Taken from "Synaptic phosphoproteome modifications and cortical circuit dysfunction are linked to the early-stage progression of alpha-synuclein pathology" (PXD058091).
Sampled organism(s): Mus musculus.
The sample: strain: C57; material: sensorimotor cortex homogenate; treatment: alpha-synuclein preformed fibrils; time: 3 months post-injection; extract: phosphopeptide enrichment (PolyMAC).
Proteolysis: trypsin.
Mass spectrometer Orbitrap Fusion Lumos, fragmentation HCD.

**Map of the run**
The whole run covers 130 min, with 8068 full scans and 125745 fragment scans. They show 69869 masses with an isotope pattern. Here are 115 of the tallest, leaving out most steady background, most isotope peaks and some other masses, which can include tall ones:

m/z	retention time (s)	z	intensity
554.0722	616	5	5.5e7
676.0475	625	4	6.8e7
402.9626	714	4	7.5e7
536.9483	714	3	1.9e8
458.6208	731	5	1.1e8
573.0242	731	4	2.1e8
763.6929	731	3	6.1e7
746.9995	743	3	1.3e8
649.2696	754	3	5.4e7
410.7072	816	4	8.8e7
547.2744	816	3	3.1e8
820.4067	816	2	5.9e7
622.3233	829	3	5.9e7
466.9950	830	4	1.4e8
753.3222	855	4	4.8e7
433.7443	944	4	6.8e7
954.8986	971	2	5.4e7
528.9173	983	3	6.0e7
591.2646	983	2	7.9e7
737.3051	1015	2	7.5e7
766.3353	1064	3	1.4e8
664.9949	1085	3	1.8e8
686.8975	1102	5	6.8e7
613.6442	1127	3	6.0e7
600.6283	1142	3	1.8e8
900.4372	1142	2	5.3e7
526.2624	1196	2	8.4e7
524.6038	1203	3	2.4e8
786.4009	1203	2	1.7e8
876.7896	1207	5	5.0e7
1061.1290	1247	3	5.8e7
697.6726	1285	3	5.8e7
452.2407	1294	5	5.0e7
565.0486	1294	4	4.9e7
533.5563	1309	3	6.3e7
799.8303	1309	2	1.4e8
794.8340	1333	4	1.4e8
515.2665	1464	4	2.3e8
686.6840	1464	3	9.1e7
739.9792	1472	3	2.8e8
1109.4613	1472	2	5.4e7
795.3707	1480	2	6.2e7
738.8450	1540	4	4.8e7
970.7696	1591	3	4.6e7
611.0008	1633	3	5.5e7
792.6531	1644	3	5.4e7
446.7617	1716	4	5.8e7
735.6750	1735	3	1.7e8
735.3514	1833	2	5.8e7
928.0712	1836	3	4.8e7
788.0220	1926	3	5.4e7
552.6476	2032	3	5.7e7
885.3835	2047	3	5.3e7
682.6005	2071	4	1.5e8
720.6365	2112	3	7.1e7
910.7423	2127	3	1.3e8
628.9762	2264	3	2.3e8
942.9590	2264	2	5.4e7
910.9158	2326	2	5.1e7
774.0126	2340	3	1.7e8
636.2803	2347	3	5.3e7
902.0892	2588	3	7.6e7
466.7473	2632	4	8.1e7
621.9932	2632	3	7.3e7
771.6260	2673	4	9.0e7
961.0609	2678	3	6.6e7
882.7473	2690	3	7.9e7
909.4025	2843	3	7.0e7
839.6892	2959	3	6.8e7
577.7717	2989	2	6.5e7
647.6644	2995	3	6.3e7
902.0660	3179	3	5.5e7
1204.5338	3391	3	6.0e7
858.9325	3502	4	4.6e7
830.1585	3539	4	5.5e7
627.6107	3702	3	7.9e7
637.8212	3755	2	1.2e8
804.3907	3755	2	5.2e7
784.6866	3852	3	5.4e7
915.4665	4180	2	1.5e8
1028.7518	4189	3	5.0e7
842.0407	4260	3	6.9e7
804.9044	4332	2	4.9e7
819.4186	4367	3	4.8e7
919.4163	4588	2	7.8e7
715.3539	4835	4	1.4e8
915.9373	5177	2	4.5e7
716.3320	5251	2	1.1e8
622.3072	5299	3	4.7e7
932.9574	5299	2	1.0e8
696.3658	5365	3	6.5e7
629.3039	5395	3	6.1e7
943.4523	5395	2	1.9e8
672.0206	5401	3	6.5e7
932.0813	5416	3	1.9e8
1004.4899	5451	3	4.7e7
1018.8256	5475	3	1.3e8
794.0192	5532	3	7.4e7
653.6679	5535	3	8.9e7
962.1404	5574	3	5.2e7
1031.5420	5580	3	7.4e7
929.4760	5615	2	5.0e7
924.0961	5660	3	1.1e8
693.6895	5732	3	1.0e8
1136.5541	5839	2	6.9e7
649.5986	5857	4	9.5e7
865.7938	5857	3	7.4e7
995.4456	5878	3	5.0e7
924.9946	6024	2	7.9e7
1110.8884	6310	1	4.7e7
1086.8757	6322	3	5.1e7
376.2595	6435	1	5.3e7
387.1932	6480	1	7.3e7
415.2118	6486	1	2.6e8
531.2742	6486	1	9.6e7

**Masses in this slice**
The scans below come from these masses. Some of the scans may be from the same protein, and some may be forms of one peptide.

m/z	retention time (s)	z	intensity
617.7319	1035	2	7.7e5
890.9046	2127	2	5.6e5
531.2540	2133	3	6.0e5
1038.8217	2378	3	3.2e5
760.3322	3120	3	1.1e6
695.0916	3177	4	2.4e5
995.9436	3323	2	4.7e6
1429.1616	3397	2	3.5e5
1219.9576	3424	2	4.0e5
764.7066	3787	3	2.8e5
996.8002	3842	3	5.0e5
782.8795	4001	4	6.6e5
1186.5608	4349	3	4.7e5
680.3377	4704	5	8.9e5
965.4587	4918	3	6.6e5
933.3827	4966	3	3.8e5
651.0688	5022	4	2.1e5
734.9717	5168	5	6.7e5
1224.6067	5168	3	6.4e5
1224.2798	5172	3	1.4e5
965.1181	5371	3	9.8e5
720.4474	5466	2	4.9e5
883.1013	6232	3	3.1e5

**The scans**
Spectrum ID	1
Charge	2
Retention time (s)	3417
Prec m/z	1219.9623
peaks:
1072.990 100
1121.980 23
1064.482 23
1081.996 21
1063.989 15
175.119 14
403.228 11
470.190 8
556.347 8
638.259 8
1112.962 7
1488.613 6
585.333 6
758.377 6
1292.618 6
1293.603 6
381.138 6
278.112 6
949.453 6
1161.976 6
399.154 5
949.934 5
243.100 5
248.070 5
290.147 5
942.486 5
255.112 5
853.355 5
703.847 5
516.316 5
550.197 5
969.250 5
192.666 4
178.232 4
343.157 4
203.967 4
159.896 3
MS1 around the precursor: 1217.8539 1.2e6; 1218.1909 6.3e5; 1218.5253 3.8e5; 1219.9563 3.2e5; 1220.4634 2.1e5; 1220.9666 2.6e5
Annotation: 175.119 = y1+ +R, 290.147 = y2+ +D, 403.228 = y3+ +L, 516.316 = y4+ +L, 248.070 = b2+ +SC[+57.0215], 638.259 = b5+ +YNL, 853.355 = b7+ +TN, 585.333 = y5-H3PO4+, 1488.613 = y13-H3PO4+
Best match: SC[+57.0215]YNLTNPS[+79.9663]DSGRGS[+79.9663]S[+79.9663]LLDR
Estimated confidence: long shot
Next best: SC[+57.0215]YNLTNPS[+79.9663]DS[+79.9663]GRGSS[+79.9663]LLDR [long shot]; SC[+57.0215]YNLTNPSDS[+79.9663]GRGS[+79.9663]S[+79.9663]LLDR [long shot]; SC[+57.0215]YNLTNPS[+79.9663]DS[+79.9663]GRGS[+79.9663]SLLDR [long shot]
Localization is not certain.
Protein: Tetratricopeptide repeat protein 7B (Ttc7b, E9Q6P5), if the peptide is right

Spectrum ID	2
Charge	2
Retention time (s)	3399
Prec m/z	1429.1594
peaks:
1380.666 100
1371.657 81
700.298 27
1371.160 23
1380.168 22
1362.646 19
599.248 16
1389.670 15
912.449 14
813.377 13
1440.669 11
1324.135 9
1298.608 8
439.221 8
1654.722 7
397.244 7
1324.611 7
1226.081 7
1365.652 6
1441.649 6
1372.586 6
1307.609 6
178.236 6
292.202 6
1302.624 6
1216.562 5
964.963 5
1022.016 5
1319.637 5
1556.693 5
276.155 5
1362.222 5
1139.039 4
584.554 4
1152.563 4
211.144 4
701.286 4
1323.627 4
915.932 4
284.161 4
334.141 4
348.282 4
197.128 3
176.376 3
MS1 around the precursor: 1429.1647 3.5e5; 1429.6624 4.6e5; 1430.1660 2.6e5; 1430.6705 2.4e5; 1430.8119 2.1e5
Annotation: 276.155 = y2+ +EK, 439.221 = y3+ +Y, 599.248 = y4+ +C[+57.0215], 700.298 = y5+ +T, 813.377 = y6+ +I, 912.449 = y7+ +V, 1440.669 = y11+, 211.144 = b2+ +LP, 397.244 = b4+ +VS, 1302.624 = b12+, 915.932 = b16++, 1323.627 = y23-H3PO4++, 292.202 = b3-H2O+, 1556.693 = b14-NH3+, 1380.168 = parent-H3PO4++, 284.161 = int(PVS), 1324.135 = y23-H3PO4++ M+1
Best match: LPVSSS[+79.9663]TSNLHVDREQDVITC[+57.0215]YEK
Estimated confidence: long shot
Next best: LPVSSSTS[+79.9663]NLHVDREQDVITC[+57.0215]YEK [long shot]; LPVSS[+79.9663]STSNLHVDREQDVITC[+57.0215]YEK [long shot]; LPVSSST[+79.9663]SNLHVDREQDVITC[+57.0215]YEK [long shot]
Localization is not certain.
Protein: Tetratricopeptide repeat protein 7B (Ttc7b, E9Q6P5)

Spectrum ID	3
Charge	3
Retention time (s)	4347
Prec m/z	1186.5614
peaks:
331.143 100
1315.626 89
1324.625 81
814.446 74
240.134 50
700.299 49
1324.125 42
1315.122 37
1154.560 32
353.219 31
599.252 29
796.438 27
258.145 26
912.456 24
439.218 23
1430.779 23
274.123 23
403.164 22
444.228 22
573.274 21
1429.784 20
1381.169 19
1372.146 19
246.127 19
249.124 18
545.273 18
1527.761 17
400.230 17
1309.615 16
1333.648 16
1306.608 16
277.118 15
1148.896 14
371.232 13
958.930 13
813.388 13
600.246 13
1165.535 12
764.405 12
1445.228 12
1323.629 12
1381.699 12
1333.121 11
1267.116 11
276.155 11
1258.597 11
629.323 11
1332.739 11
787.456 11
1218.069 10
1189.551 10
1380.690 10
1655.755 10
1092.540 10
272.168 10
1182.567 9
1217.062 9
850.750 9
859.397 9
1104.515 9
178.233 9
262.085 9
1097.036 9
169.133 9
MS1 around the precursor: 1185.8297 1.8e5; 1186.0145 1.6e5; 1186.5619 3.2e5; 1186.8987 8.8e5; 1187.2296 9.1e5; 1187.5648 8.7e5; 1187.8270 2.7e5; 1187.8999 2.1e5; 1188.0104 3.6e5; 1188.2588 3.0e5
Annotation: 276.155 = y2+ +EK, 439.218 = y3+ +Y, 599.252 = y4+ +C[+57.0215], 700.299 = y5+ +T, 813.388 = y6+ +I, 912.456 = y7+ +V, 331.143 = b3+ +GLC[+57.0215], 444.228 = b4+ +L, 573.274 = b5+ +E, 814.446 = b7+ +KL, 1323.629 = b23++, 258.145 = y2-H2O+, 796.438 = b7-H2O+, 1333.648 = b12-H2O+, 1315.122 = b23-NH3++, 1380.690 = b25-H3PO4++, 545.273 = a5+, 353.219 = int(LEK-H2O), 371.232 = int(LEK), 403.164 = int(C[+57.0215]LE), 1315.626 = b23-NH3++ M+1
Best match: GLC[+57.0215]LEKLPVS[+79.9663]SSTSNLHVDREQDVITC[+57.0215]YEK
Estimated confidence: long shot
Next best: GLC[+57.0215]LEKLPVSSSTS[+79.9663]NLHVDREQDVITC[+57.0215]YEK [long shot]; GLC[+57.0215]LEKLPVSSS[+79.9663]TSNLHVDREQDVITC[+57.0215]YEK [long shot]; GLC[+57.0215]LEKLPVSS[+79.9663]STSNLHVDREQDVITC[+57.0215]YEK [long shot]
Localization is not certain.
Protein: Tetratricopeptide repeat protein 7B (Ttc7b, E9Q6P5), if the peptide is right

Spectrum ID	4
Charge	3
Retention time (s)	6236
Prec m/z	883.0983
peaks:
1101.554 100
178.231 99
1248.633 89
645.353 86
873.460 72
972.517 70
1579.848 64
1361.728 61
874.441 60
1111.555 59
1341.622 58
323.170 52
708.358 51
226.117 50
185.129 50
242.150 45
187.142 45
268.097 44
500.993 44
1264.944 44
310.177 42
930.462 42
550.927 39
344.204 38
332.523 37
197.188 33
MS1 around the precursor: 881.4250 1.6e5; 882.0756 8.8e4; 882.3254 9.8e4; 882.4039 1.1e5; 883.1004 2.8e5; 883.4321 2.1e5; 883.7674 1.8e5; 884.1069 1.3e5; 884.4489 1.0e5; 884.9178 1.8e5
Annotation: 645.353 = y5+, 873.460 = y7+ +IN[+0.9840], 972.517 = y8+ +V, 1101.554 = y9+ +E, 1248.633 = y10+ +F, 1361.728 = y11+ +L, 1579.848 = y13+ +FA, 708.358 = y12-NH3++, 185.129 = int(AL)
Best match: VGMDSTTVNYFALFEVIN[+0.9840]HSFVR
Estimated confidence: very likely
Protein: Sorting nexin-27 (Snx27, Q3UHD6)

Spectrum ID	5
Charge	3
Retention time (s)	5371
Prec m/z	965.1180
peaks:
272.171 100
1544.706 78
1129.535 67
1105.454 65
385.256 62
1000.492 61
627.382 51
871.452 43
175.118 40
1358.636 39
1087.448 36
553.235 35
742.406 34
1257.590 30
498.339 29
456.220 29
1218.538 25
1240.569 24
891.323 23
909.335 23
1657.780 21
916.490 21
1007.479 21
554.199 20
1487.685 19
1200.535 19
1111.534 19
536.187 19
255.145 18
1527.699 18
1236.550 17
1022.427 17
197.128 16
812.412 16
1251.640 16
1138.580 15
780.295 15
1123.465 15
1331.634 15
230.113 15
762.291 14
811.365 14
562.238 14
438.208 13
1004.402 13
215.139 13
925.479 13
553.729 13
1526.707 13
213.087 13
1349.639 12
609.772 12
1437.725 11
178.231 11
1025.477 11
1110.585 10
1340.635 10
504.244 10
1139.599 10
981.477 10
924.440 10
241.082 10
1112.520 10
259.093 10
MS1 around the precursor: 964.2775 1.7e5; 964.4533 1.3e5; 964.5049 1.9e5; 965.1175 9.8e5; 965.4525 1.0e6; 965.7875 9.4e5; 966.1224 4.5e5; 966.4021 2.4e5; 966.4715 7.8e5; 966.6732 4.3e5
Annotation: 175.118 = y1+ +R, 272.171 = y2+ +P, 385.256 = y3+ +L, 498.339 = y4+ +I, 627.382 = y5+ +E, 742.406 = y6+ +D, 871.452 = y7+ +E, 1000.492 = y8+ +E, 1129.535 = y9+ +E, 1257.590 = y10+ +Q, 1358.636 = y11+ +T, 1487.685 = y12+ +E, 1544.706 = y13+ +G, 1657.780 = y14+ +L, 554.199 = b4+, 780.295 = b6+ +PE, 909.335 = b7+ +E, 1022.427 = b8+ +L, 1123.465 = b9+ +T, 562.238 = b9++, 1236.550 = b10+ +I, 1349.639 = b11+ +L, 255.145 = y2-NH3+, 1111.534 = y9-H2O+, 1112.520 = y9-NH3+, 1240.569 = y10-NH3+, 1340.635 = y11-H2O+, 1526.707 = y13-H2O+, 456.220 = b4-H3PO4+, 536.187 = b4-H2O+, 811.365 = b7-H3PO4+, 891.323 = b7-H2O+, 924.440 = b8-H3PO4+, 1004.402 = b8-H2O+, 1105.454 = b9-H2O+, 553.235 = b9-H2O++, 553.729 = b9-NH3++, 1138.580 = b10-H3PO4+, 1218.538 = b10-H2O+, 609.772 = b10-H2O++, 1331.634 = b11-H2O+, 1437.725 = b13-H3PO4+, 197.128 = int(LT-H2O), 215.139 = int(LT), 230.113 = int(TQ), 241.082 = int(EE-H2O), 259.093 = int(EE), 1527.699 = y13-H2O+ M+1
Best match: ES[+79.9663]RTPEELTILGETQEEEDEILPR
Estimated confidence: likely
Next best: ESRT[+79.9663]PEELTILGETQEEEDEILPR [long shot]
Localization is not certain.
Protein: H(+)/Cl(-) exchange transporter 6 (Clcn6, O35454)

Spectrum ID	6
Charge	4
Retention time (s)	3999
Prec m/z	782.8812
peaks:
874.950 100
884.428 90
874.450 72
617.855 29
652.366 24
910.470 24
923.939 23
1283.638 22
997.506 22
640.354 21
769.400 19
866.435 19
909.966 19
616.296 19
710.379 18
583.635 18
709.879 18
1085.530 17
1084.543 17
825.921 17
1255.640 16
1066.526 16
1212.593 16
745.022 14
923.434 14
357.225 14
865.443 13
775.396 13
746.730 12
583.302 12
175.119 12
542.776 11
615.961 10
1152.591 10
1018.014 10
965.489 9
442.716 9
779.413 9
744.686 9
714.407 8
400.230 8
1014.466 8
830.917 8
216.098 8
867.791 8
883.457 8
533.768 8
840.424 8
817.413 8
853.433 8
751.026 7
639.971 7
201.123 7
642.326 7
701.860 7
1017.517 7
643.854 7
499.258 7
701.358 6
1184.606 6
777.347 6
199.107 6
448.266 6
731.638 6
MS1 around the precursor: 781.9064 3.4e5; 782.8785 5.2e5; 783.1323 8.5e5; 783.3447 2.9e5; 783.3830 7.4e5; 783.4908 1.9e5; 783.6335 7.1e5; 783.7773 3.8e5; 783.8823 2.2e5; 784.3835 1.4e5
Annotation: 175.119 = y1+ +R, 400.230 = y4+ +PAG, 448.266 = y8++, 617.855 = y11++ +PLE, 701.358 = y12++ +S[+79.9663], 923.434 = y16++, 615.961 = y16+++, 357.225 = b3+ +RLS, 640.354 = b5+ +PW, 769.400 = b6+ +E, 884.428 = b7+ +D, 442.716 = b7++, 997.506 = b8+ +L, 499.258 = b8++, 1084.543 = b9+ +S, 542.776 = b9++, 1212.593 = b10+ +Q, 1283.638 = b11+ +A, 642.326 = b11++, 652.366 = y12-H3PO4++, 709.879 = y13-H3PO4++, 775.396 = y14-H3PO4++, 825.921 = y15-H3PO4++, 874.450 = y16-H3PO4++, 909.966 = y17-H3PO4++, 1014.466 = y18-NH3++, 1017.517 = y19-H3PO4++, 1066.526 = b9-H2O+, 533.768 = b9-H2O++, 1184.606 = a10+, 1255.640 = a11+, 199.107 = int(PT), 201.123 = int(LS), 216.098 = int(SQ), 616.296 = y16+++ M+1, 701.860 = y12++ M+1, 710.379 = y13-H3PO4++ M+1, 874.950 = y16-H3PO4++ M+1, 910.470 = y17-H3PO4++ M+1, 923.939 = y16++ M+1, 1018.014 = y19-H3PO4++ M+1
Best match: RLSPWEDLSQAPTMDS[+79.9663]PLEKNPRPAGR
Estimated confidence: near certain
Protein: Phospholipid phosphatase-related protein type 2 (Plppr2, Q8VCY8)

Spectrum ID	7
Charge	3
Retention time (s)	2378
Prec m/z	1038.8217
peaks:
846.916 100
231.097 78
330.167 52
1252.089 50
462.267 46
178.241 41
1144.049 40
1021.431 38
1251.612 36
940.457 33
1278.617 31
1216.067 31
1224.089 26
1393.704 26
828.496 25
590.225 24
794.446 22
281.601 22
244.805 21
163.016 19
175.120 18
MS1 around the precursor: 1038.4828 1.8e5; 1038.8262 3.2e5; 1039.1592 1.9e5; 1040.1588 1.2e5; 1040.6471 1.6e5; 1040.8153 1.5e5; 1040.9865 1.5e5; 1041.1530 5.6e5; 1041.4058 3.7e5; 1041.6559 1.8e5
Annotation: 175.120 = y1+ +R, 462.267 = y4+ +SLS, 846.916 = y15++, 231.097 = b2+ +TE, 330.167 = b3+ +V, 1144.049 = y21-H3PO4++, 1216.067 = y23-H3PO4++, 1251.612 = y24-H3PO4++
Best match: TEVLAAGSPGENKS[+79.9663]PPRPC[+57.0215]GLNHSDSLSR via the M+1 peak
Estimated confidence: likely
Next best: TEVLAAGS[+79.9663]PGENKSPPRPC[+57.0215]GLNHSDSLSR via the M+1 peak [long shot]
Localization is not certain.
Protein: Metal transporter CNNM2 (Cnnm2, Q3TWN3)

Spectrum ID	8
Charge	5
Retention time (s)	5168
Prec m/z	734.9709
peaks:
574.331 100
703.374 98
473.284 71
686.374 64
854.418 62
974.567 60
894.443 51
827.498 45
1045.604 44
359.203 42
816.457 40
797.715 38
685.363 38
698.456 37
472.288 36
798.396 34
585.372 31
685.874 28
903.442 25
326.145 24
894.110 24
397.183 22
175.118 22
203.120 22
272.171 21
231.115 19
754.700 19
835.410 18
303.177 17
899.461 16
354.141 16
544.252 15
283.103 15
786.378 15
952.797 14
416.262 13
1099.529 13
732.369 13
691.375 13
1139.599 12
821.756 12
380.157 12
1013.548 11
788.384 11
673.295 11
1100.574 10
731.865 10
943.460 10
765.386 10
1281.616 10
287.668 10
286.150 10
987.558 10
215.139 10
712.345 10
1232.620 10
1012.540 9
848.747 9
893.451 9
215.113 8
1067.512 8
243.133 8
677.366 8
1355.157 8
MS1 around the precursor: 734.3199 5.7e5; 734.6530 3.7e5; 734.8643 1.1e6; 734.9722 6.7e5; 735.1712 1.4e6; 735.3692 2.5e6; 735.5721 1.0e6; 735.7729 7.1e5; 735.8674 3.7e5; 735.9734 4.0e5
Annotation: 175.118 = y1+ +R, 303.177 = y2+ +Q, 416.262 = y3+ +L, 473.284 = y4+ +G, 574.331 = y5+ +T, 287.668 = y5++, 703.374 = y6+ +E, 816.457 = y7+ +L, 231.115 = b2+ +VM, 731.865 = b12++, 1067.512 = b19++, 754.700 = b20+++ +Q, 797.715 = b21+++ +E, 835.410 = b22+++ +L, 854.418 = b23+++ +G, 903.442 = b24+++ +F, 286.150 = y2-NH3+, 685.363 = y6-H2O+, 1139.599 = b10-H3PO4+, 203.120 = a2+, 215.139 = int(LT), 243.133 = int(EL), 732.369 = b12++ M+1
Best match: VMLTNIQNRS[+79.9663]PKPGPAPHDQELGFFLETGLQR
Estimated confidence: likely
Next best: VMLT[+79.9663]NIQNRSPKPGPAPHDQELGFFLETGLQR [long shot]
Localization is not certain.
Protein: Tetratricopeptide repeat protein 7B (Ttc7b, E9Q6P5)

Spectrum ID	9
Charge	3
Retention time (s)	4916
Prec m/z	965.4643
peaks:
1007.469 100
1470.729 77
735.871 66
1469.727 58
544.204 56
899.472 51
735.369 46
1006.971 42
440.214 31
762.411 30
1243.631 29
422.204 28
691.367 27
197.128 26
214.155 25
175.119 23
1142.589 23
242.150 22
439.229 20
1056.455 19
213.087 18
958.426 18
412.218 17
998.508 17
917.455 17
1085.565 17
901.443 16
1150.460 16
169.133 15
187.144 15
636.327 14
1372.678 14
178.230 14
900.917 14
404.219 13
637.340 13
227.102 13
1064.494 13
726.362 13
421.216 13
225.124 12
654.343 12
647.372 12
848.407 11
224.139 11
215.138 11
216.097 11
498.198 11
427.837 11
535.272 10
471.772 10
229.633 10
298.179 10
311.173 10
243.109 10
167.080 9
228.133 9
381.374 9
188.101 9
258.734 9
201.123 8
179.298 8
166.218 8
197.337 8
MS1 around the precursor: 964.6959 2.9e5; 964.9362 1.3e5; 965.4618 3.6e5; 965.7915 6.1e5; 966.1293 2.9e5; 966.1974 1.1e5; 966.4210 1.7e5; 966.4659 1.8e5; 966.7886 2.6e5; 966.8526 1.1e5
Annotation: 175.119 = y1+ +R, 404.219 = y4+ +AAS, 691.367 = y7+ +TSV, 762.411 = y8+ +A, 899.472 = y9+ +H, 1085.565 = y11+ +SV, 1142.589 = y12+ +G, 1243.631 = y13+ +T, 1372.678 = y14+ +E, 1469.727 = y15+ +P, 735.369 = y15++, 242.150 = b2+ +QL, 726.362 = y15-H2O++, 900.917 = y18-H3PO4++, 958.426 = y19-H3PO4++, 1006.971 = y20-H3PO4++, 224.139 = b2-H2O+, 225.124 = b2-NH3+, 439.229 = b4-H2O+, 440.214 = b4-NH3+, 654.343 = b6-NH3+, 214.155 = a2+, 187.144 = int(TI-CO), 188.101 = int(NT-CO), 197.128 = int(TI-H2O), 213.087 = int(PD), 215.138 = int(TI), 216.097 = int(NT), 227.102 = int(PE), 228.133 = int(LN), 735.871 = y15++ M+1, 1470.729 = y15+ M+1
Best match: QLNTITLPDFS[+79.9663]DPETGSVHATSVAASR
Estimated confidence: very likely
Protein: Tetratricopeptide repeat protein 7B (Ttc7b, E9Q6P5)

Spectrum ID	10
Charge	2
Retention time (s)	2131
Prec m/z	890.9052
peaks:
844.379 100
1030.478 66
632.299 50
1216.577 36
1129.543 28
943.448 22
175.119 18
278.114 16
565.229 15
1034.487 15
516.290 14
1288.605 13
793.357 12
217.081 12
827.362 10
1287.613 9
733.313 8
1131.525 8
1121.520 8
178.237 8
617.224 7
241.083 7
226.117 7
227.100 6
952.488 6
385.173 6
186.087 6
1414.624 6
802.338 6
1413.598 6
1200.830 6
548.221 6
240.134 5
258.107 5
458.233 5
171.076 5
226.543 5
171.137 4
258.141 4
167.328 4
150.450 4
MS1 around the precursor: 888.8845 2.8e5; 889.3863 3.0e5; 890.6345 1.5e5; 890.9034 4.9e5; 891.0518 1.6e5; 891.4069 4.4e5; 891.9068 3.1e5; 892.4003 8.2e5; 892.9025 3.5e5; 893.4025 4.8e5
Annotation: 175.119 = y1+ +R, 458.233 = y4+ +GPE, 632.299 = y6+ +SS, 844.379 = y8+ +PD, 943.448 = y9+ +V, 1030.478 = y10+ +S, 1129.543 = y11+ +V, 1216.577 = y12+ +S, 1287.613 = y13+ +A, 217.081 = b2+ +TD, 565.229 = b5+ +YNA, 1034.487 = b10+, 733.313 = b7-H2O+, 186.087 = int(NA), 227.100 = int(PE), 278.114 = int(YN), 1288.605 = y13+ M+1
Best match: TDYNASVSVPDSSGPER
Estimated confidence: near certain
Protein: Heterogeneous nuclear ribonucleoprotein K (Hnrnpk, P61979)

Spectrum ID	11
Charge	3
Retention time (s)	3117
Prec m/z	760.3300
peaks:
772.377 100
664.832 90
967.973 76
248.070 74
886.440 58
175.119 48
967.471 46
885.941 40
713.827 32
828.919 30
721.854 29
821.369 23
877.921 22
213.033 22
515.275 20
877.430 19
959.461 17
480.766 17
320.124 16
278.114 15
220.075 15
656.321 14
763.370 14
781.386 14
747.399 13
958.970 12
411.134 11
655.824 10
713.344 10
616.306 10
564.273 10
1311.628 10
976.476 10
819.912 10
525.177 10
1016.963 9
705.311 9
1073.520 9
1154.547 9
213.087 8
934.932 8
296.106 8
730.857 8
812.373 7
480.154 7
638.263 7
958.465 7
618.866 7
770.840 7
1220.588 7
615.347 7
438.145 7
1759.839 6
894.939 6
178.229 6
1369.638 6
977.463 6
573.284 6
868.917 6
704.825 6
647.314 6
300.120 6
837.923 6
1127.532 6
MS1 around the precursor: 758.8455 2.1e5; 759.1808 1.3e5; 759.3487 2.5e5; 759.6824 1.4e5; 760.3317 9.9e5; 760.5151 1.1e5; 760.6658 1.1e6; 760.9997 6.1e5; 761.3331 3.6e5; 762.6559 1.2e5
Annotation: 175.119 = y1+ +R, 747.399 = y7+, 480.766 = y9++ +GR, 1127.532 = y10+ +S[+79.9663], 564.273 = y10++, 713.827 = y13++ +PSD, 770.840 = y14++ +N, 821.369 = y15++ +T, 877.921 = y16++ +L, 934.932 = y17++ +N, 248.070 = b2+ +SC[+57.0215], 411.134 = b3+ +Y, 525.177 = b4+ +N, 638.263 = b5+ +L, 515.275 = y10-H3PO4++, 616.306 = y12-H3PO4++, 664.832 = y13-H3PO4++, 704.825 = y13-H2O++, 705.311 = y13-NH3++, 721.854 = y14-H3PO4++, 772.377 = y15-H3PO4++, 812.373 = y15-H2O++, 828.919 = y16-H3PO4++, 868.917 = y16-H2O++, 885.941 = y17-H3PO4++, 967.471 = y18-H3PO4++, 220.075 = a2+, 278.114 = int(YN), 300.120 = int(PSD), 438.145 = int(C[+57.0215]YN), 886.440 = y17-H3PO4++ M+1, 967.973 = y18-H3PO4++ M+1
Best match: SC[+57.0215]YNLTNPSDS[+79.9663]GRGSSLLDR
Estimated confidence: near certain
Protein: Tetratricopeptide repeat protein 7B (Ttc7b, E9Q6P5)

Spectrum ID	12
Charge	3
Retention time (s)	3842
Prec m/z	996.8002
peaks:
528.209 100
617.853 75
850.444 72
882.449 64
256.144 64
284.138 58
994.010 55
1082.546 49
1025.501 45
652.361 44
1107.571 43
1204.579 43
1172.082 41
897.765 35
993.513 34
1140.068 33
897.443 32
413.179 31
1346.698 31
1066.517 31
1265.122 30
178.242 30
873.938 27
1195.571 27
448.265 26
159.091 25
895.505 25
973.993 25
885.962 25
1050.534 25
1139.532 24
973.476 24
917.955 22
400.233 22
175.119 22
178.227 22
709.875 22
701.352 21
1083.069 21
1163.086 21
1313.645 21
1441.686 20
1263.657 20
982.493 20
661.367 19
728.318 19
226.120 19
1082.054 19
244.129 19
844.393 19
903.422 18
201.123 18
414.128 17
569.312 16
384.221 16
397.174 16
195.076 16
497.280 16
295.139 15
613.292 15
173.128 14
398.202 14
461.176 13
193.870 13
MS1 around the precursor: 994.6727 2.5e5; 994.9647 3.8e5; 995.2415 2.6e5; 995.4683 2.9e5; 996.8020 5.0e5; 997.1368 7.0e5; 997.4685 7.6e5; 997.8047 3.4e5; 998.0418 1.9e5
Against scan 6, the neutral mass is about 140.12 Da lighter. The peaks in common include scan 6's y1+, y4+, y8++, y11++ and y12++.
Annotation: 175.119 = y1+ +R, 400.233 = y4+ +PAG, 384.221 = y7++ +NPR, 895.505 = y8+ +K, 448.265 = y8++, 617.853 = y11++ +PLE, 701.352 = y12++ +S[+79.9663], 201.123 = b2+ +LS, 613.292 = b5+ +PWE, 728.318 = b6+ +D, 652.361 = y12-H3PO4++, 709.875 = y13-H3PO4++, 882.449 = y16-H3PO4++, 917.955 = y17-H3PO4++, 1025.501 = y19-H3PO4++, 1082.054 = y20-H3PO4++, 173.128 = a2+, 226.120 = int(PAG), 398.202 = int(QAPT), 413.179 = int(PWE), 528.209 = int(PWED), 159.091 = W immonium
Best match: LSPWEDLSQAPTM[+15.9949]DS[+79.9663]PLEKNPRPAGR
Estimated confidence: near certain
Protein: Phospholipid phosphatase-related protein type 2 (Plppr2, Q8VCY8)

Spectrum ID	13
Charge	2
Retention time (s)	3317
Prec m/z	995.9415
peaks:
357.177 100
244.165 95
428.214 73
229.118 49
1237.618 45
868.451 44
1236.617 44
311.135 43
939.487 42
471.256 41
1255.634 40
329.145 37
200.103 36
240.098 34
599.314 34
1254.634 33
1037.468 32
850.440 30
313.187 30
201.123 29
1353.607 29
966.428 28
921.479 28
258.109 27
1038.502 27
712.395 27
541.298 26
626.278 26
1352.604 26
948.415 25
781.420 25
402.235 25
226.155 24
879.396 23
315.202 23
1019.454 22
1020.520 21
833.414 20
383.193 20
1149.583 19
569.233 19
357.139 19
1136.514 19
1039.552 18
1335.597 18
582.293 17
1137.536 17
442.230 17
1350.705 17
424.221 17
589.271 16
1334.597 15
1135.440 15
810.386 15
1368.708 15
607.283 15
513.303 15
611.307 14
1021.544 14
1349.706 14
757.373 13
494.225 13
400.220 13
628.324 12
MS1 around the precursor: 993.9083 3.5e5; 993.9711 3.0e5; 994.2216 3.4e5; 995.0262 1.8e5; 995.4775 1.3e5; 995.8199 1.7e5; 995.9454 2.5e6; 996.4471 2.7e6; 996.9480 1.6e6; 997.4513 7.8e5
Annotation: 244.165 = y2+ +PK, 315.202 = y3+ +A, 402.235 = y4+ +S, 569.233 = y5+ +S[+79.9663], 1135.440 = y10+, 229.118 = b2+ +VE, 357.177 = b3+ +Q, 428.214 = b4+ +A, 541.298 = b5+ +L, 628.324 = b6+ +S, 757.373 = b7+ +E, 226.155 = y2-H2O+, 471.256 = y5-H3PO4+, 599.314 = y6-H3PO4+, 712.395 = y7-H3PO4+, 879.396 = y8-H3PO4+, 966.428 = y9-H3PO4+, 1037.468 = y10-H3PO4+, 1352.604 = y13-H3PO4+, 611.307 = b6-NH3+, 201.123 = a2+, 400.220 = a4+, 513.303 = a5+, 200.103 = int(QA), 240.098 = int(EQ-H2O), 258.109 = int(EQ), 311.135 = int(EQA-H2O), 313.187 = int(QAL), 329.145 = int(EQA), 442.230 = int(EQAL), 1353.607 = y13-H3PO4+ M+1
Best match: VEQALSEVASS[+79.9663]LQS[+79.9663]SAPK
Estimated confidence: likely
Next best: VEQALSEVAS[+79.9663]SLQS[+79.9663]SAPK [long shot]; VEQALSEVASS[+79.9663]LQSS[+79.9663]APK [long shot]
Localization is not certain.
Protein: Tetratricopeptide repeat protein 7B (Ttc7b, E9Q6P5)

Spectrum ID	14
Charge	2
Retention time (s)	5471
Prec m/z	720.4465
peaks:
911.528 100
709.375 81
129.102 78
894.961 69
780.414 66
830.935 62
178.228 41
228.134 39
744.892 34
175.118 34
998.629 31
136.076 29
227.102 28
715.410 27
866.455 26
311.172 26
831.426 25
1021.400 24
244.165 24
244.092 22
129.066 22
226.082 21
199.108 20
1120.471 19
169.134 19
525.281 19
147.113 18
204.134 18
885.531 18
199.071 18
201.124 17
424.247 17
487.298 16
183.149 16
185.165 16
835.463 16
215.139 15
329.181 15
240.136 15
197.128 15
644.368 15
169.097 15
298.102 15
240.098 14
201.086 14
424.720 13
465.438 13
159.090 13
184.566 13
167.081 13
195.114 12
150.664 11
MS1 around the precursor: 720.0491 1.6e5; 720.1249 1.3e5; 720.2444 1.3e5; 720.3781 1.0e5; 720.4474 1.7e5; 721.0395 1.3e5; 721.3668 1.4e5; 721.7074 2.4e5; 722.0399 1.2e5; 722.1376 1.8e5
Annotation: 147.113 = y1+ +K, 204.134 = y2+ +G, 885.531 = y8+, 998.629 = y9+ +L, 228.134 = b2+ +IN, 329.181 = b3+ +T, 129.102 = y1-H2O+, 311.172 = b3-H2O+
Best match: INTILEQVVILGK
Estimated confidence: near certain
Protein: Glutamate receptor 3 (Gria3, Q9Z2W9)

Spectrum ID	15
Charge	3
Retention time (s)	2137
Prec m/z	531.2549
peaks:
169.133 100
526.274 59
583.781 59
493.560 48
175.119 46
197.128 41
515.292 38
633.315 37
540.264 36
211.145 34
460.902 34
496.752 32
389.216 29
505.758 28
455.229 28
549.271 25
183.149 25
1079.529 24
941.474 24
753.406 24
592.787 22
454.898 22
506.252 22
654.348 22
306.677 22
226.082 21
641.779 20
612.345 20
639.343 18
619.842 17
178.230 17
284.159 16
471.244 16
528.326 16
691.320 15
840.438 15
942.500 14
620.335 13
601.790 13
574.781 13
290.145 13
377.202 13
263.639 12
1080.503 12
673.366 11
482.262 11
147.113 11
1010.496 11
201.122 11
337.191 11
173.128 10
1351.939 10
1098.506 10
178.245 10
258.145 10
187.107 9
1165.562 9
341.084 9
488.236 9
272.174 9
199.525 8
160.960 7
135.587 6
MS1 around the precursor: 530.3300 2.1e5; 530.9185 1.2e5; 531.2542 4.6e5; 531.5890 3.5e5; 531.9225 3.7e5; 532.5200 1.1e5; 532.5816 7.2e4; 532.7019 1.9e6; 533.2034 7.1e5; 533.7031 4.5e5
Annotation: 175.119 = y1+ +R, 290.145 = y2+ +D, 389.216 = y3+ +V, 526.274 = y4+ +H, 263.639 = y4++, 753.406 = y6+ +NL, 377.202 = y6++, 840.438 = y7+ +S, 941.474 = y8+ +T, 471.244 = y8++, 641.779 = y11++ +SSS[+79.9663], 691.320 = y12++ +V, 493.560 = y13+++ +P, 211.145 = b2+ +LP, 1010.496 = y9-H3PO4+, 505.758 = y9-H3PO4++, 549.271 = y10-H3PO4++, 592.787 = y11-H3PO4++, 654.348 = b7-H3PO4+, 183.149 = a2+, 284.159 = int(PVS)
Best match: LPVSSS[+79.9663]TSNLHVDR
Estimated confidence: very likely
Next best: LPVSS[+79.9663]STSNLHVDR [long shot]
Localization is not certain.
Protein: Tetratricopeptide repeat protein 7B (Ttc7b, E9Q6P5)

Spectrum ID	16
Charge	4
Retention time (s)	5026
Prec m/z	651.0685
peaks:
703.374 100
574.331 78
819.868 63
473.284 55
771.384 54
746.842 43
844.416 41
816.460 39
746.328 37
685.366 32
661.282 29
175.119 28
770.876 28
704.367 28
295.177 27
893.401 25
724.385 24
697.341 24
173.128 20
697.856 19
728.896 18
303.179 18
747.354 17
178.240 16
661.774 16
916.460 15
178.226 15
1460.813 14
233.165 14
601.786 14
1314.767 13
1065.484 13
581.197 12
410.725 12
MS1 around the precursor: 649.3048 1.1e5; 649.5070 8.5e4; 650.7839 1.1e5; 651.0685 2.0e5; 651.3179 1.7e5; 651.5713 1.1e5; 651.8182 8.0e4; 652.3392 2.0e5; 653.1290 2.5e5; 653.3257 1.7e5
Annotation: 175.119 = y1+ +R, 303.179 = y2+ +Q, 473.284 = y4+ +GL, 574.331 = y5+ +T, 703.374 = y6+ +E, 816.460 = y7+ +L, 661.282 = b12++, 746.328 = b14++ +LG, 819.868 = b15++ +F, 893.401 = b16++ +F, 685.366 = y6-H2O+, 295.177 = b3-H3PO4+, 697.341 = b14-H3PO4++, 770.876 = b15-H3PO4++, 844.416 = b16-H3PO4++
Best match: S[+79.9663]PKPGPAPHDQELGFFLETGLQR
Estimated confidence: very likely
Protein: Tetratricopeptide repeat protein 7B (Ttc7b, E9Q6P5)

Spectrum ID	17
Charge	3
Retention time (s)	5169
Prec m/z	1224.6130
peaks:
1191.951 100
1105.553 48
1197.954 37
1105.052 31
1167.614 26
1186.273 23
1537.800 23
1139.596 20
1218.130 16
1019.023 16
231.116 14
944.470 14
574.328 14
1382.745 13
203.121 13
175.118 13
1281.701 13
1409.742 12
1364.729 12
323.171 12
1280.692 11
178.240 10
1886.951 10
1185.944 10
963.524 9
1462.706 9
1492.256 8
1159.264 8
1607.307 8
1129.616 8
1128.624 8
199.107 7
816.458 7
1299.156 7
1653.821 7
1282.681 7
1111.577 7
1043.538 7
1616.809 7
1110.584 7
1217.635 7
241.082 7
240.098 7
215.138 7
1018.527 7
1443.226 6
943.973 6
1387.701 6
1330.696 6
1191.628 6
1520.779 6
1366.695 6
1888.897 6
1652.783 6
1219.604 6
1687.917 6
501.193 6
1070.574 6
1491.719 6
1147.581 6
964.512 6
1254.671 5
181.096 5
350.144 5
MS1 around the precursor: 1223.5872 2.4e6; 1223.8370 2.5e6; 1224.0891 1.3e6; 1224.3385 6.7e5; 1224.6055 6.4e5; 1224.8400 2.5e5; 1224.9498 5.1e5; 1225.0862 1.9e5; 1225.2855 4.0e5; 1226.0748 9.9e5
Annotation: 175.118 = y1+ +R, 574.328 = y5+, 816.458 = y7+ +LE, 963.524 = y8+ +F, 1110.584 = y9+ +F, 1167.614 = y10+ +G, 1280.692 = y11+ +L, 1409.742 = y12+ +E, 1537.800 = y13+ +Q, 1886.951 = y16+ +PHD, 943.973 = y16++, 1105.052 = y20++, 1217.635 = y22++ +PK, 231.116 = b2+ +VM, 1070.574 = b9+, 1462.706 = b12+ +S[+79.9663]PK, 1616.809 = b14+ +PG, 1520.779 = y13-NH3+, 1019.023 = y18-H2O++, 1491.719 = y26-NH3++, 1139.596 = b10-H3PO4+, 1364.729 = b12-H3PO4+, 1018.527 = b19-H3PO4++, 203.121 = a2+, 1191.628 = parent-H3PO4+++, 323.171 = int(PGPA), 350.144 = int(PHD), 944.470 = y16++ M+1, 1105.553 = y20++ M+1, 1218.130 = y22++ M+1, 1281.701 = y11+ M+1
Best match: VMLTNIQNRS[+79.9663]PKPGPAPHDQELGFFLETGLQR via the M+1 peak
Estimated confidence: very likely
Protein: Tetratricopeptide repeat protein 7B (Ttc7b, E9Q6P5)

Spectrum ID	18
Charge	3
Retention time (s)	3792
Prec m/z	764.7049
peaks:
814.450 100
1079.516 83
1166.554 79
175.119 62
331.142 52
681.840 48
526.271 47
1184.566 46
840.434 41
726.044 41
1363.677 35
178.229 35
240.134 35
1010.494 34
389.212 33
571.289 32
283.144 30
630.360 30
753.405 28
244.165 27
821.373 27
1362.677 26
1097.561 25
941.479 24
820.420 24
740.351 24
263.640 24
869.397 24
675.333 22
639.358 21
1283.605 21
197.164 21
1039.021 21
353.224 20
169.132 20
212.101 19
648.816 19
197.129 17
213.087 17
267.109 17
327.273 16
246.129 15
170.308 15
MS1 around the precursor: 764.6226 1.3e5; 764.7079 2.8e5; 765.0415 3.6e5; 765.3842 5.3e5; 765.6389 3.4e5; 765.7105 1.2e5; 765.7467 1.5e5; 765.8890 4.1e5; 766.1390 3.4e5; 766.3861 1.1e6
Relative to scan 15, this peptide measures about 700.35 Da heavier. Recurring here: that scan's y1+, y3+, y4+, y4++, y6+, y7+ and y8+.
Annotation: 175.119 = y1+ +R, 389.212 = y3+ +VD, 526.271 = y4+ +H, 263.640 = y4++, 639.358 = y5+ +L, 753.405 = y6+ +N, 840.434 = y7+ +S, 941.479 = y8+ +T, 331.142 = b3+ +GLC[+57.0215], 814.450 = b7+, 1010.494 = y9-H3PO4+, 1184.566 = y11-H3PO4+
Best match: GLC[+57.0215]LEKLPVSSS[+79.9663]TSNLHVDR
Estimated confidence: likely
Next best: GLC[+57.0215]LEKLPVSS[+79.9663]STSNLHVDR [long shot]; GLC[+57.0215]LEKLPVS[+79.9663]SSTSNLHVDR [long shot]
Localization is not certain.
Protein: Tetratricopeptide repeat protein 7B (Ttc7b, E9Q6P5)

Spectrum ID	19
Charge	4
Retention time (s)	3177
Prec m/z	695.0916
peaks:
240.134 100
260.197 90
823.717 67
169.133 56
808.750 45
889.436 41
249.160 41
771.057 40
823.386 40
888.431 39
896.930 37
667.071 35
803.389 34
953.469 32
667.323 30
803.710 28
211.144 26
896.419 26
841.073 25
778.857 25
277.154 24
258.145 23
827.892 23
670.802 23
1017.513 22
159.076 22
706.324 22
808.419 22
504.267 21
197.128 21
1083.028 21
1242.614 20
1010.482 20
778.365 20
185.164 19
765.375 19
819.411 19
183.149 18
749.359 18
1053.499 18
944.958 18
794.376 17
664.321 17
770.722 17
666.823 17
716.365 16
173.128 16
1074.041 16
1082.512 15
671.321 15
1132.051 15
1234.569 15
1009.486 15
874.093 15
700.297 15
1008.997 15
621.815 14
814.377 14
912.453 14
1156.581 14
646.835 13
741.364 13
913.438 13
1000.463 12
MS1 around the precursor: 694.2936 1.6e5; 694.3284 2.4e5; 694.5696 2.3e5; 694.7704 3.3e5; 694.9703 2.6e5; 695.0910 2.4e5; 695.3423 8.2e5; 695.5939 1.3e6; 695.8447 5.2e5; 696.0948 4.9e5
Annotation: 700.297 = y5+, 912.453 = y7+ +VI, 778.365 = y12++, 827.892 = y13++ +V, 896.419 = y14++ +H, 1053.499 = y17++ +SNL, 765.375 = y19+++ +ST, 794.376 = y20+++ +S, 1234.569 = y21++ +S, 823.386 = y21+++, 666.823 = y23++++ +PV, 211.144 = b2+ +LP, 258.145 = y2-H2O+, 803.389 = b15-NH3++, 1242.614 = b22-H2O++, 183.149 = a2+, 667.071 = y23++++ M+1, 667.323 = y23++++ M+2, 823.717 = y21+++ M+1
Best match: LPVSSSTSNLHVDREQDVITC[+57.0215]YEK
Estimated confidence: very likely
Protein: Tetratricopeptide repeat protein 7B (Ttc7b, E9Q6P5)

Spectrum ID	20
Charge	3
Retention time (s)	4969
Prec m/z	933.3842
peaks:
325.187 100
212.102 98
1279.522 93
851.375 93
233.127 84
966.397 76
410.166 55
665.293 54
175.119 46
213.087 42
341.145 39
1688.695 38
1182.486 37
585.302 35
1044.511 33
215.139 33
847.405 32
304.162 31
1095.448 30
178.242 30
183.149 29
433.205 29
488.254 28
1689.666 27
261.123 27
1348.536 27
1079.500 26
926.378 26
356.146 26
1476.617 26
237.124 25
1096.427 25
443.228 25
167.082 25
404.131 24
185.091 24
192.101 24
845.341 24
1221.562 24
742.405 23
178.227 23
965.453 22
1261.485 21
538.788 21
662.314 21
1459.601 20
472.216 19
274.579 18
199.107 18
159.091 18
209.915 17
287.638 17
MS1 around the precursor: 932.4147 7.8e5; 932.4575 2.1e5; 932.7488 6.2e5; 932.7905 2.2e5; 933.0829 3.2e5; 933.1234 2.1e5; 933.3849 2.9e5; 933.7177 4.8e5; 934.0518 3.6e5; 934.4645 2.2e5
Annotation: 175.119 = y1+ +R, 304.162 = y2+ +E, 433.205 = y3+ +E, 665.293 = y5+ +TM, 851.375 = y6+ +W, 966.397 = y7+ +D, 1095.448 = y8+ +E, 1182.486 = y9+ +S, 1279.522 = y10+ +P, 845.341 = y20+++, 1348.536 = y11-H3PO4+, 1476.617 = y12-H3PO4+, 1688.695 = y14-H3PO4+, 926.378 = y15-H3PO4++, 237.124 = a2+, 325.187 = int(PNL), 341.145 = int(PDQ), 472.216 = int(PYPN), 488.254 = int(YPNL), 585.302 = int(PYPNL), 159.091 = W immonium
Best match: YTPYPNLYPDQS[+79.9663]PSEDWTMEER
Estimated confidence: near certain
Protein: H(+)/Cl(-) exchange transporter 6 (Clcn6, O35454)

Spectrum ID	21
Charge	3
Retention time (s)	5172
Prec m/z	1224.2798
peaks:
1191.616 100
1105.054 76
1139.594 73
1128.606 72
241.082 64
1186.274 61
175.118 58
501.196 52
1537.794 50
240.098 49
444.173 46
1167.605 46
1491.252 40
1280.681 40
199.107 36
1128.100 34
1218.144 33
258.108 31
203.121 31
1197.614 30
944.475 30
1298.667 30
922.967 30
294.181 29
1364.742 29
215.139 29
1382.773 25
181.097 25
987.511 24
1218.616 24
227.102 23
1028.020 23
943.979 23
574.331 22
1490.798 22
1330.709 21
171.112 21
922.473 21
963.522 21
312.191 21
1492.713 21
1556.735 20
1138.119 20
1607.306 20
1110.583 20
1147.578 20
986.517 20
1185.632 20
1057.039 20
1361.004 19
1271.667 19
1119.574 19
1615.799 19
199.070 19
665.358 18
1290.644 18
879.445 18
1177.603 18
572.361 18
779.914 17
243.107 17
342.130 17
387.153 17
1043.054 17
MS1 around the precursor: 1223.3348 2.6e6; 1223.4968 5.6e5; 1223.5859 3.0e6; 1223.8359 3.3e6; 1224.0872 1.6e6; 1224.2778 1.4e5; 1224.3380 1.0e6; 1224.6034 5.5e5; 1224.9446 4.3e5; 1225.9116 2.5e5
Annotation: 175.118 = y1+ +R, 574.331 = y5+, 963.522 = y8+ +FLE, 1110.583 = y9+ +F, 1167.605 = y10+ +G, 1280.681 = y11+ +L, 1537.794 = y13+ +QE, 943.979 = y16++ +PHD, 1028.020 = y18++ +PA, 1105.054 = y20++ +PG, 1147.578 = y30+++, 1491.252 = y26-H2O++, 1139.594 = b10-H3PO4+, 1364.742 = b12-H3PO4+, 203.121 = a2+, 1191.616 = parent-H3PO4+++, 1218.616 = parent-NH3+++, 944.475 = y16++ M+1
Best match: VMLTNIQNRS[+79.9663]PKPGPAPHDQELGFFLETGLQR
Estimated confidence: likely
Next best: VMLT[+79.9663]NIQNRSPKPGPAPHDQELGFFLETGLQR [long shot]
Localization is not certain.
Protein: Tetratricopeptide repeat protein 7B (Ttc7b, E9Q6P5)

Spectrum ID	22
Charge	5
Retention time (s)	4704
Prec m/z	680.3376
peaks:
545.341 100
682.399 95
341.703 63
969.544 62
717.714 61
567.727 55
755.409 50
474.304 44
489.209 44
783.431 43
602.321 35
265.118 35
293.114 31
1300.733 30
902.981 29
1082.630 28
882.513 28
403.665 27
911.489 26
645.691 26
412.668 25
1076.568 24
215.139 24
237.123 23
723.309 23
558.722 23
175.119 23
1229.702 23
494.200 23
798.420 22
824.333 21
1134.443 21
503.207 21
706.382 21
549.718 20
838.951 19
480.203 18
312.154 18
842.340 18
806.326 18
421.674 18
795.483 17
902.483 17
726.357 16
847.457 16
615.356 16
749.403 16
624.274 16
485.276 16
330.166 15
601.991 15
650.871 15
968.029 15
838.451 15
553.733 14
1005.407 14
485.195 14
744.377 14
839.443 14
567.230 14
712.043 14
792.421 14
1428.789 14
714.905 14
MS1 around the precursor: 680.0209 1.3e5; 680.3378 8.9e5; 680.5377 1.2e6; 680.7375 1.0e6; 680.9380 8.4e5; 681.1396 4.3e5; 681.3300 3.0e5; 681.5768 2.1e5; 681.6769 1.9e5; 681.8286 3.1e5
Annotation: 175.119 = y1+ +R, 474.304 = y4+ +SVL, 545.341 = y5+ +A, 682.399 = y6+ +H, 341.703 = y6++, 795.483 = y7+ +L, 882.513 = y8+ +S, 969.544 = y9+ +S, 485.276 = y9++, 1082.630 = y10+ +L, 1229.702 = y11+ +F, 615.356 = y11++, 1300.733 = y12+ +A, 650.871 = y12++, 1428.789 = y13+ +Q, 714.905 = y13++, 783.431 = y14++ +H, 847.457 = y15++ +Q, 911.489 = y16++ +Q, 968.029 = y17++ +I, 645.691 = y17+++, 717.714 = y19+++ +DT, 755.409 = y20+++ +L, 798.420 = y21+++ +E, 567.230 = b4+, 842.340 = b7+ +SST, 421.674 = b7++, 1005.407 = b8+ +Y, 503.207 = b8++, 1134.443 = b9+ +E, 567.727 = b9++, 624.274 = b10++ +L, 706.382 = y13-NH3++, 838.451 = y15-H2O++, 838.951 = y15-NH3++, 902.483 = y16-H2O++, 902.981 = y16-NH3++, 824.333 = b7-H2O+, 412.668 = b7-H2O++, 494.200 = b8-H2O++, 558.722 = b9-H2O++, 723.309 = b12-H2O++, 215.139 = int(TI), 237.123 = int(TY-CO), 265.118 = int(TY), 293.114 = int(YE), 312.154 = int(LDT-H2O), 330.166 = int(LDT)
Best match: KRS[+79.9663]DSSTYELDTIQQHQAFLSSLHASVLR
Estimated confidence: toss-up
Next best: KRSDS[+79.9663]STYELDTIQQHQAFLSSLHASVLR [long shot]; KRSDSS[+79.9663]TYELDTIQQHQAFLSSLHASVLR [long shot]
Localization is not certain.
Protein: Membrane-associated phosphatidylinositol transfer protein 2 (Pitpnm2, Q6ZPQ6)

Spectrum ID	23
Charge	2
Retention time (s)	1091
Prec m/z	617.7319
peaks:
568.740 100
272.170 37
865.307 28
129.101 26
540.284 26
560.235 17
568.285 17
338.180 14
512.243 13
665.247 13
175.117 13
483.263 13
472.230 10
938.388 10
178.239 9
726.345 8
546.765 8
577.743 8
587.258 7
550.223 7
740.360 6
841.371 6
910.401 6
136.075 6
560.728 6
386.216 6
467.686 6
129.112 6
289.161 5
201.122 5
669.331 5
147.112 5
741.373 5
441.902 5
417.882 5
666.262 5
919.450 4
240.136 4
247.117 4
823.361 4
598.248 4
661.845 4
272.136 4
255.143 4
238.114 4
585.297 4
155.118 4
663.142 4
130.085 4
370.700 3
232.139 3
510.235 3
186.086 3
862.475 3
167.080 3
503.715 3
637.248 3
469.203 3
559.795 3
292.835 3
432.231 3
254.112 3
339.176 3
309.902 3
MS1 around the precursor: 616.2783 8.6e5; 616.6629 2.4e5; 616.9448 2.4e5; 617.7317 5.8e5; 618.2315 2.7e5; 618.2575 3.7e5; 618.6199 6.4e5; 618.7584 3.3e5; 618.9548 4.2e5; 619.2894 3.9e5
Annotation: 175.117 = y1+ +R, 272.170 = y2+ +P, 272.136 = b2+ +RD, 550.223 = b4+ +YD, 665.247 = b5+ +D, 255.143 = y2-NH3+, 472.230 = y4-H3PO4+, 587.258 = y5-H3PO4+, 865.307 = b7-H3PO4+, 129.112 = a1+, 637.248 = a5+, 568.740 = parent-H3PO4++, 136.075 = Y immonium
Best match: RDYDDMS[+79.9663]PR
Estimated confidence: likely
Protein: Heterogeneous nuclear ribonucleoprotein K (Hnrnpk, P61979), if the peptide is right

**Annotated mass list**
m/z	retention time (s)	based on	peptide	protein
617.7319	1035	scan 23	RDYDDMS[+79.9663]PR (uncertain)	Hnrnpk, if the peptide is right
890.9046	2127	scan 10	TDYNASVSVPDSSGPER	Hnrnpk
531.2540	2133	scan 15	LPVSSS[+79.9663]TSNLHVDR (site uncertain)	Ttc7b
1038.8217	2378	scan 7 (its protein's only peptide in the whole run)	TEVLAAGSPGENKS[+79.9663]PPRPC[+57.0215]GLNHSDSLSR via the M+1 peak (site uncertain)	Cnnm2 (rests on one peptide)
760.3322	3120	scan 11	SC[+57.0215]YNLTNPSDS[+79.9663]GRGSSLLDR	Ttc7b
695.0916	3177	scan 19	LPVSSSTSNLHVDREQDVITC[+57.0215]YEK	Ttc7b
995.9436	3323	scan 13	VEQALSEVASS[+79.9663]LQS[+79.9663]SAPK (site uncertain)	Ttc7b
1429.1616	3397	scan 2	LPVSSS[+79.9663]TSNLHVDREQDVITC[+57.0215]YEK (site uncertain)	Ttc7b
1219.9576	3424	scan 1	SC[+57.0215]YNLTNPS[+79.9663]DSGRGS[+79.9663]S[+79.9663]LLDR (only a guess)	Ttc7b, if the peptide is right
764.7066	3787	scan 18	GLC[+57.0215]LEKLPVSSS[+79.9663]TSNLHVDR (site uncertain)	Ttc7b
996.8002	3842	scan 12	LSPWEDLSQAPTM[+15.9949]DS[+79.9663]PLEKNPRPAGR	Plppr2
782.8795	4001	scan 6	RLSPWEDLSQAPTMDS[+79.9663]PLEKNPRPAGR	Plppr2
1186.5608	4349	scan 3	GLC[+57.0215]LEKLPVS[+79.9663]SSTSNLHVDREQDVITC[+57.0215]YEK (only a guess)	Ttc7b, if the peptide is right
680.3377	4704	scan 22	KRS[+79.9663]DSSTYELDTIQQHQAFLSSLHASVLR (site uncertain)	Pitpnm2
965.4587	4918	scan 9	QLNTITLPDFS[+79.9663]DPETGSVHATSVAASR	Ttc7b
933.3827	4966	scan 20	YTPYPNLYPDQS[+79.9663]PSEDWTMEER	Clcn6
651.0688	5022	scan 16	S[+79.9663]PKPGPAPHDQELGFFLETGLQR	Ttc7b
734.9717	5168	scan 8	VMLTNIQNRS[+79.9663]PKPGPAPHDQELGFFLETGLQR (site uncertain)	Ttc7b
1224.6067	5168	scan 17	VMLTNIQNRS[+79.9663]PKPGPAPHDQELGFFLETGLQR via the M+1 peak	Ttc7b
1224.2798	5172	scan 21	VMLTNIQNRS[+79.9663]PKPGPAPHDQELGFFLETGLQR (site uncertain)	Ttc7b
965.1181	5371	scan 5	ES[+79.9663]RTPEELTILGETQEEEDEILPR (site uncertain)	Clcn6
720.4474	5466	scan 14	INTILEQVVILGK	Gria3
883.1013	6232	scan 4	VGMDSTTVNYFALFEVIN[+0.9840]HSFVR	Snx27

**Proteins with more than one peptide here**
- Scans 2, 8, 9, 11, 13, 15, 16, 17, 18, 19 and 21: 8 peptides of Tetratricopeptide repeat protein 7B (Ttc7b, E9Q6P5). These scans cover residues 149-178, 193-224, 615-634 and 641-685 of its 843 residues. Scans 1 and 3 may belong here too.
- Scans 5 and 20: 2 peptides of H(+)/Cl(-) exchange transporter 6 (Clcn6, O35454). These scans cover residues 22-45 and 715-736 of its 870 residues.
- Scans 6 and 12: 2 peptides of Phospholipid phosphatase-related protein type 2 (Plppr2, Q8VCY8). These scans cover residues 297-323 of its 343 residues.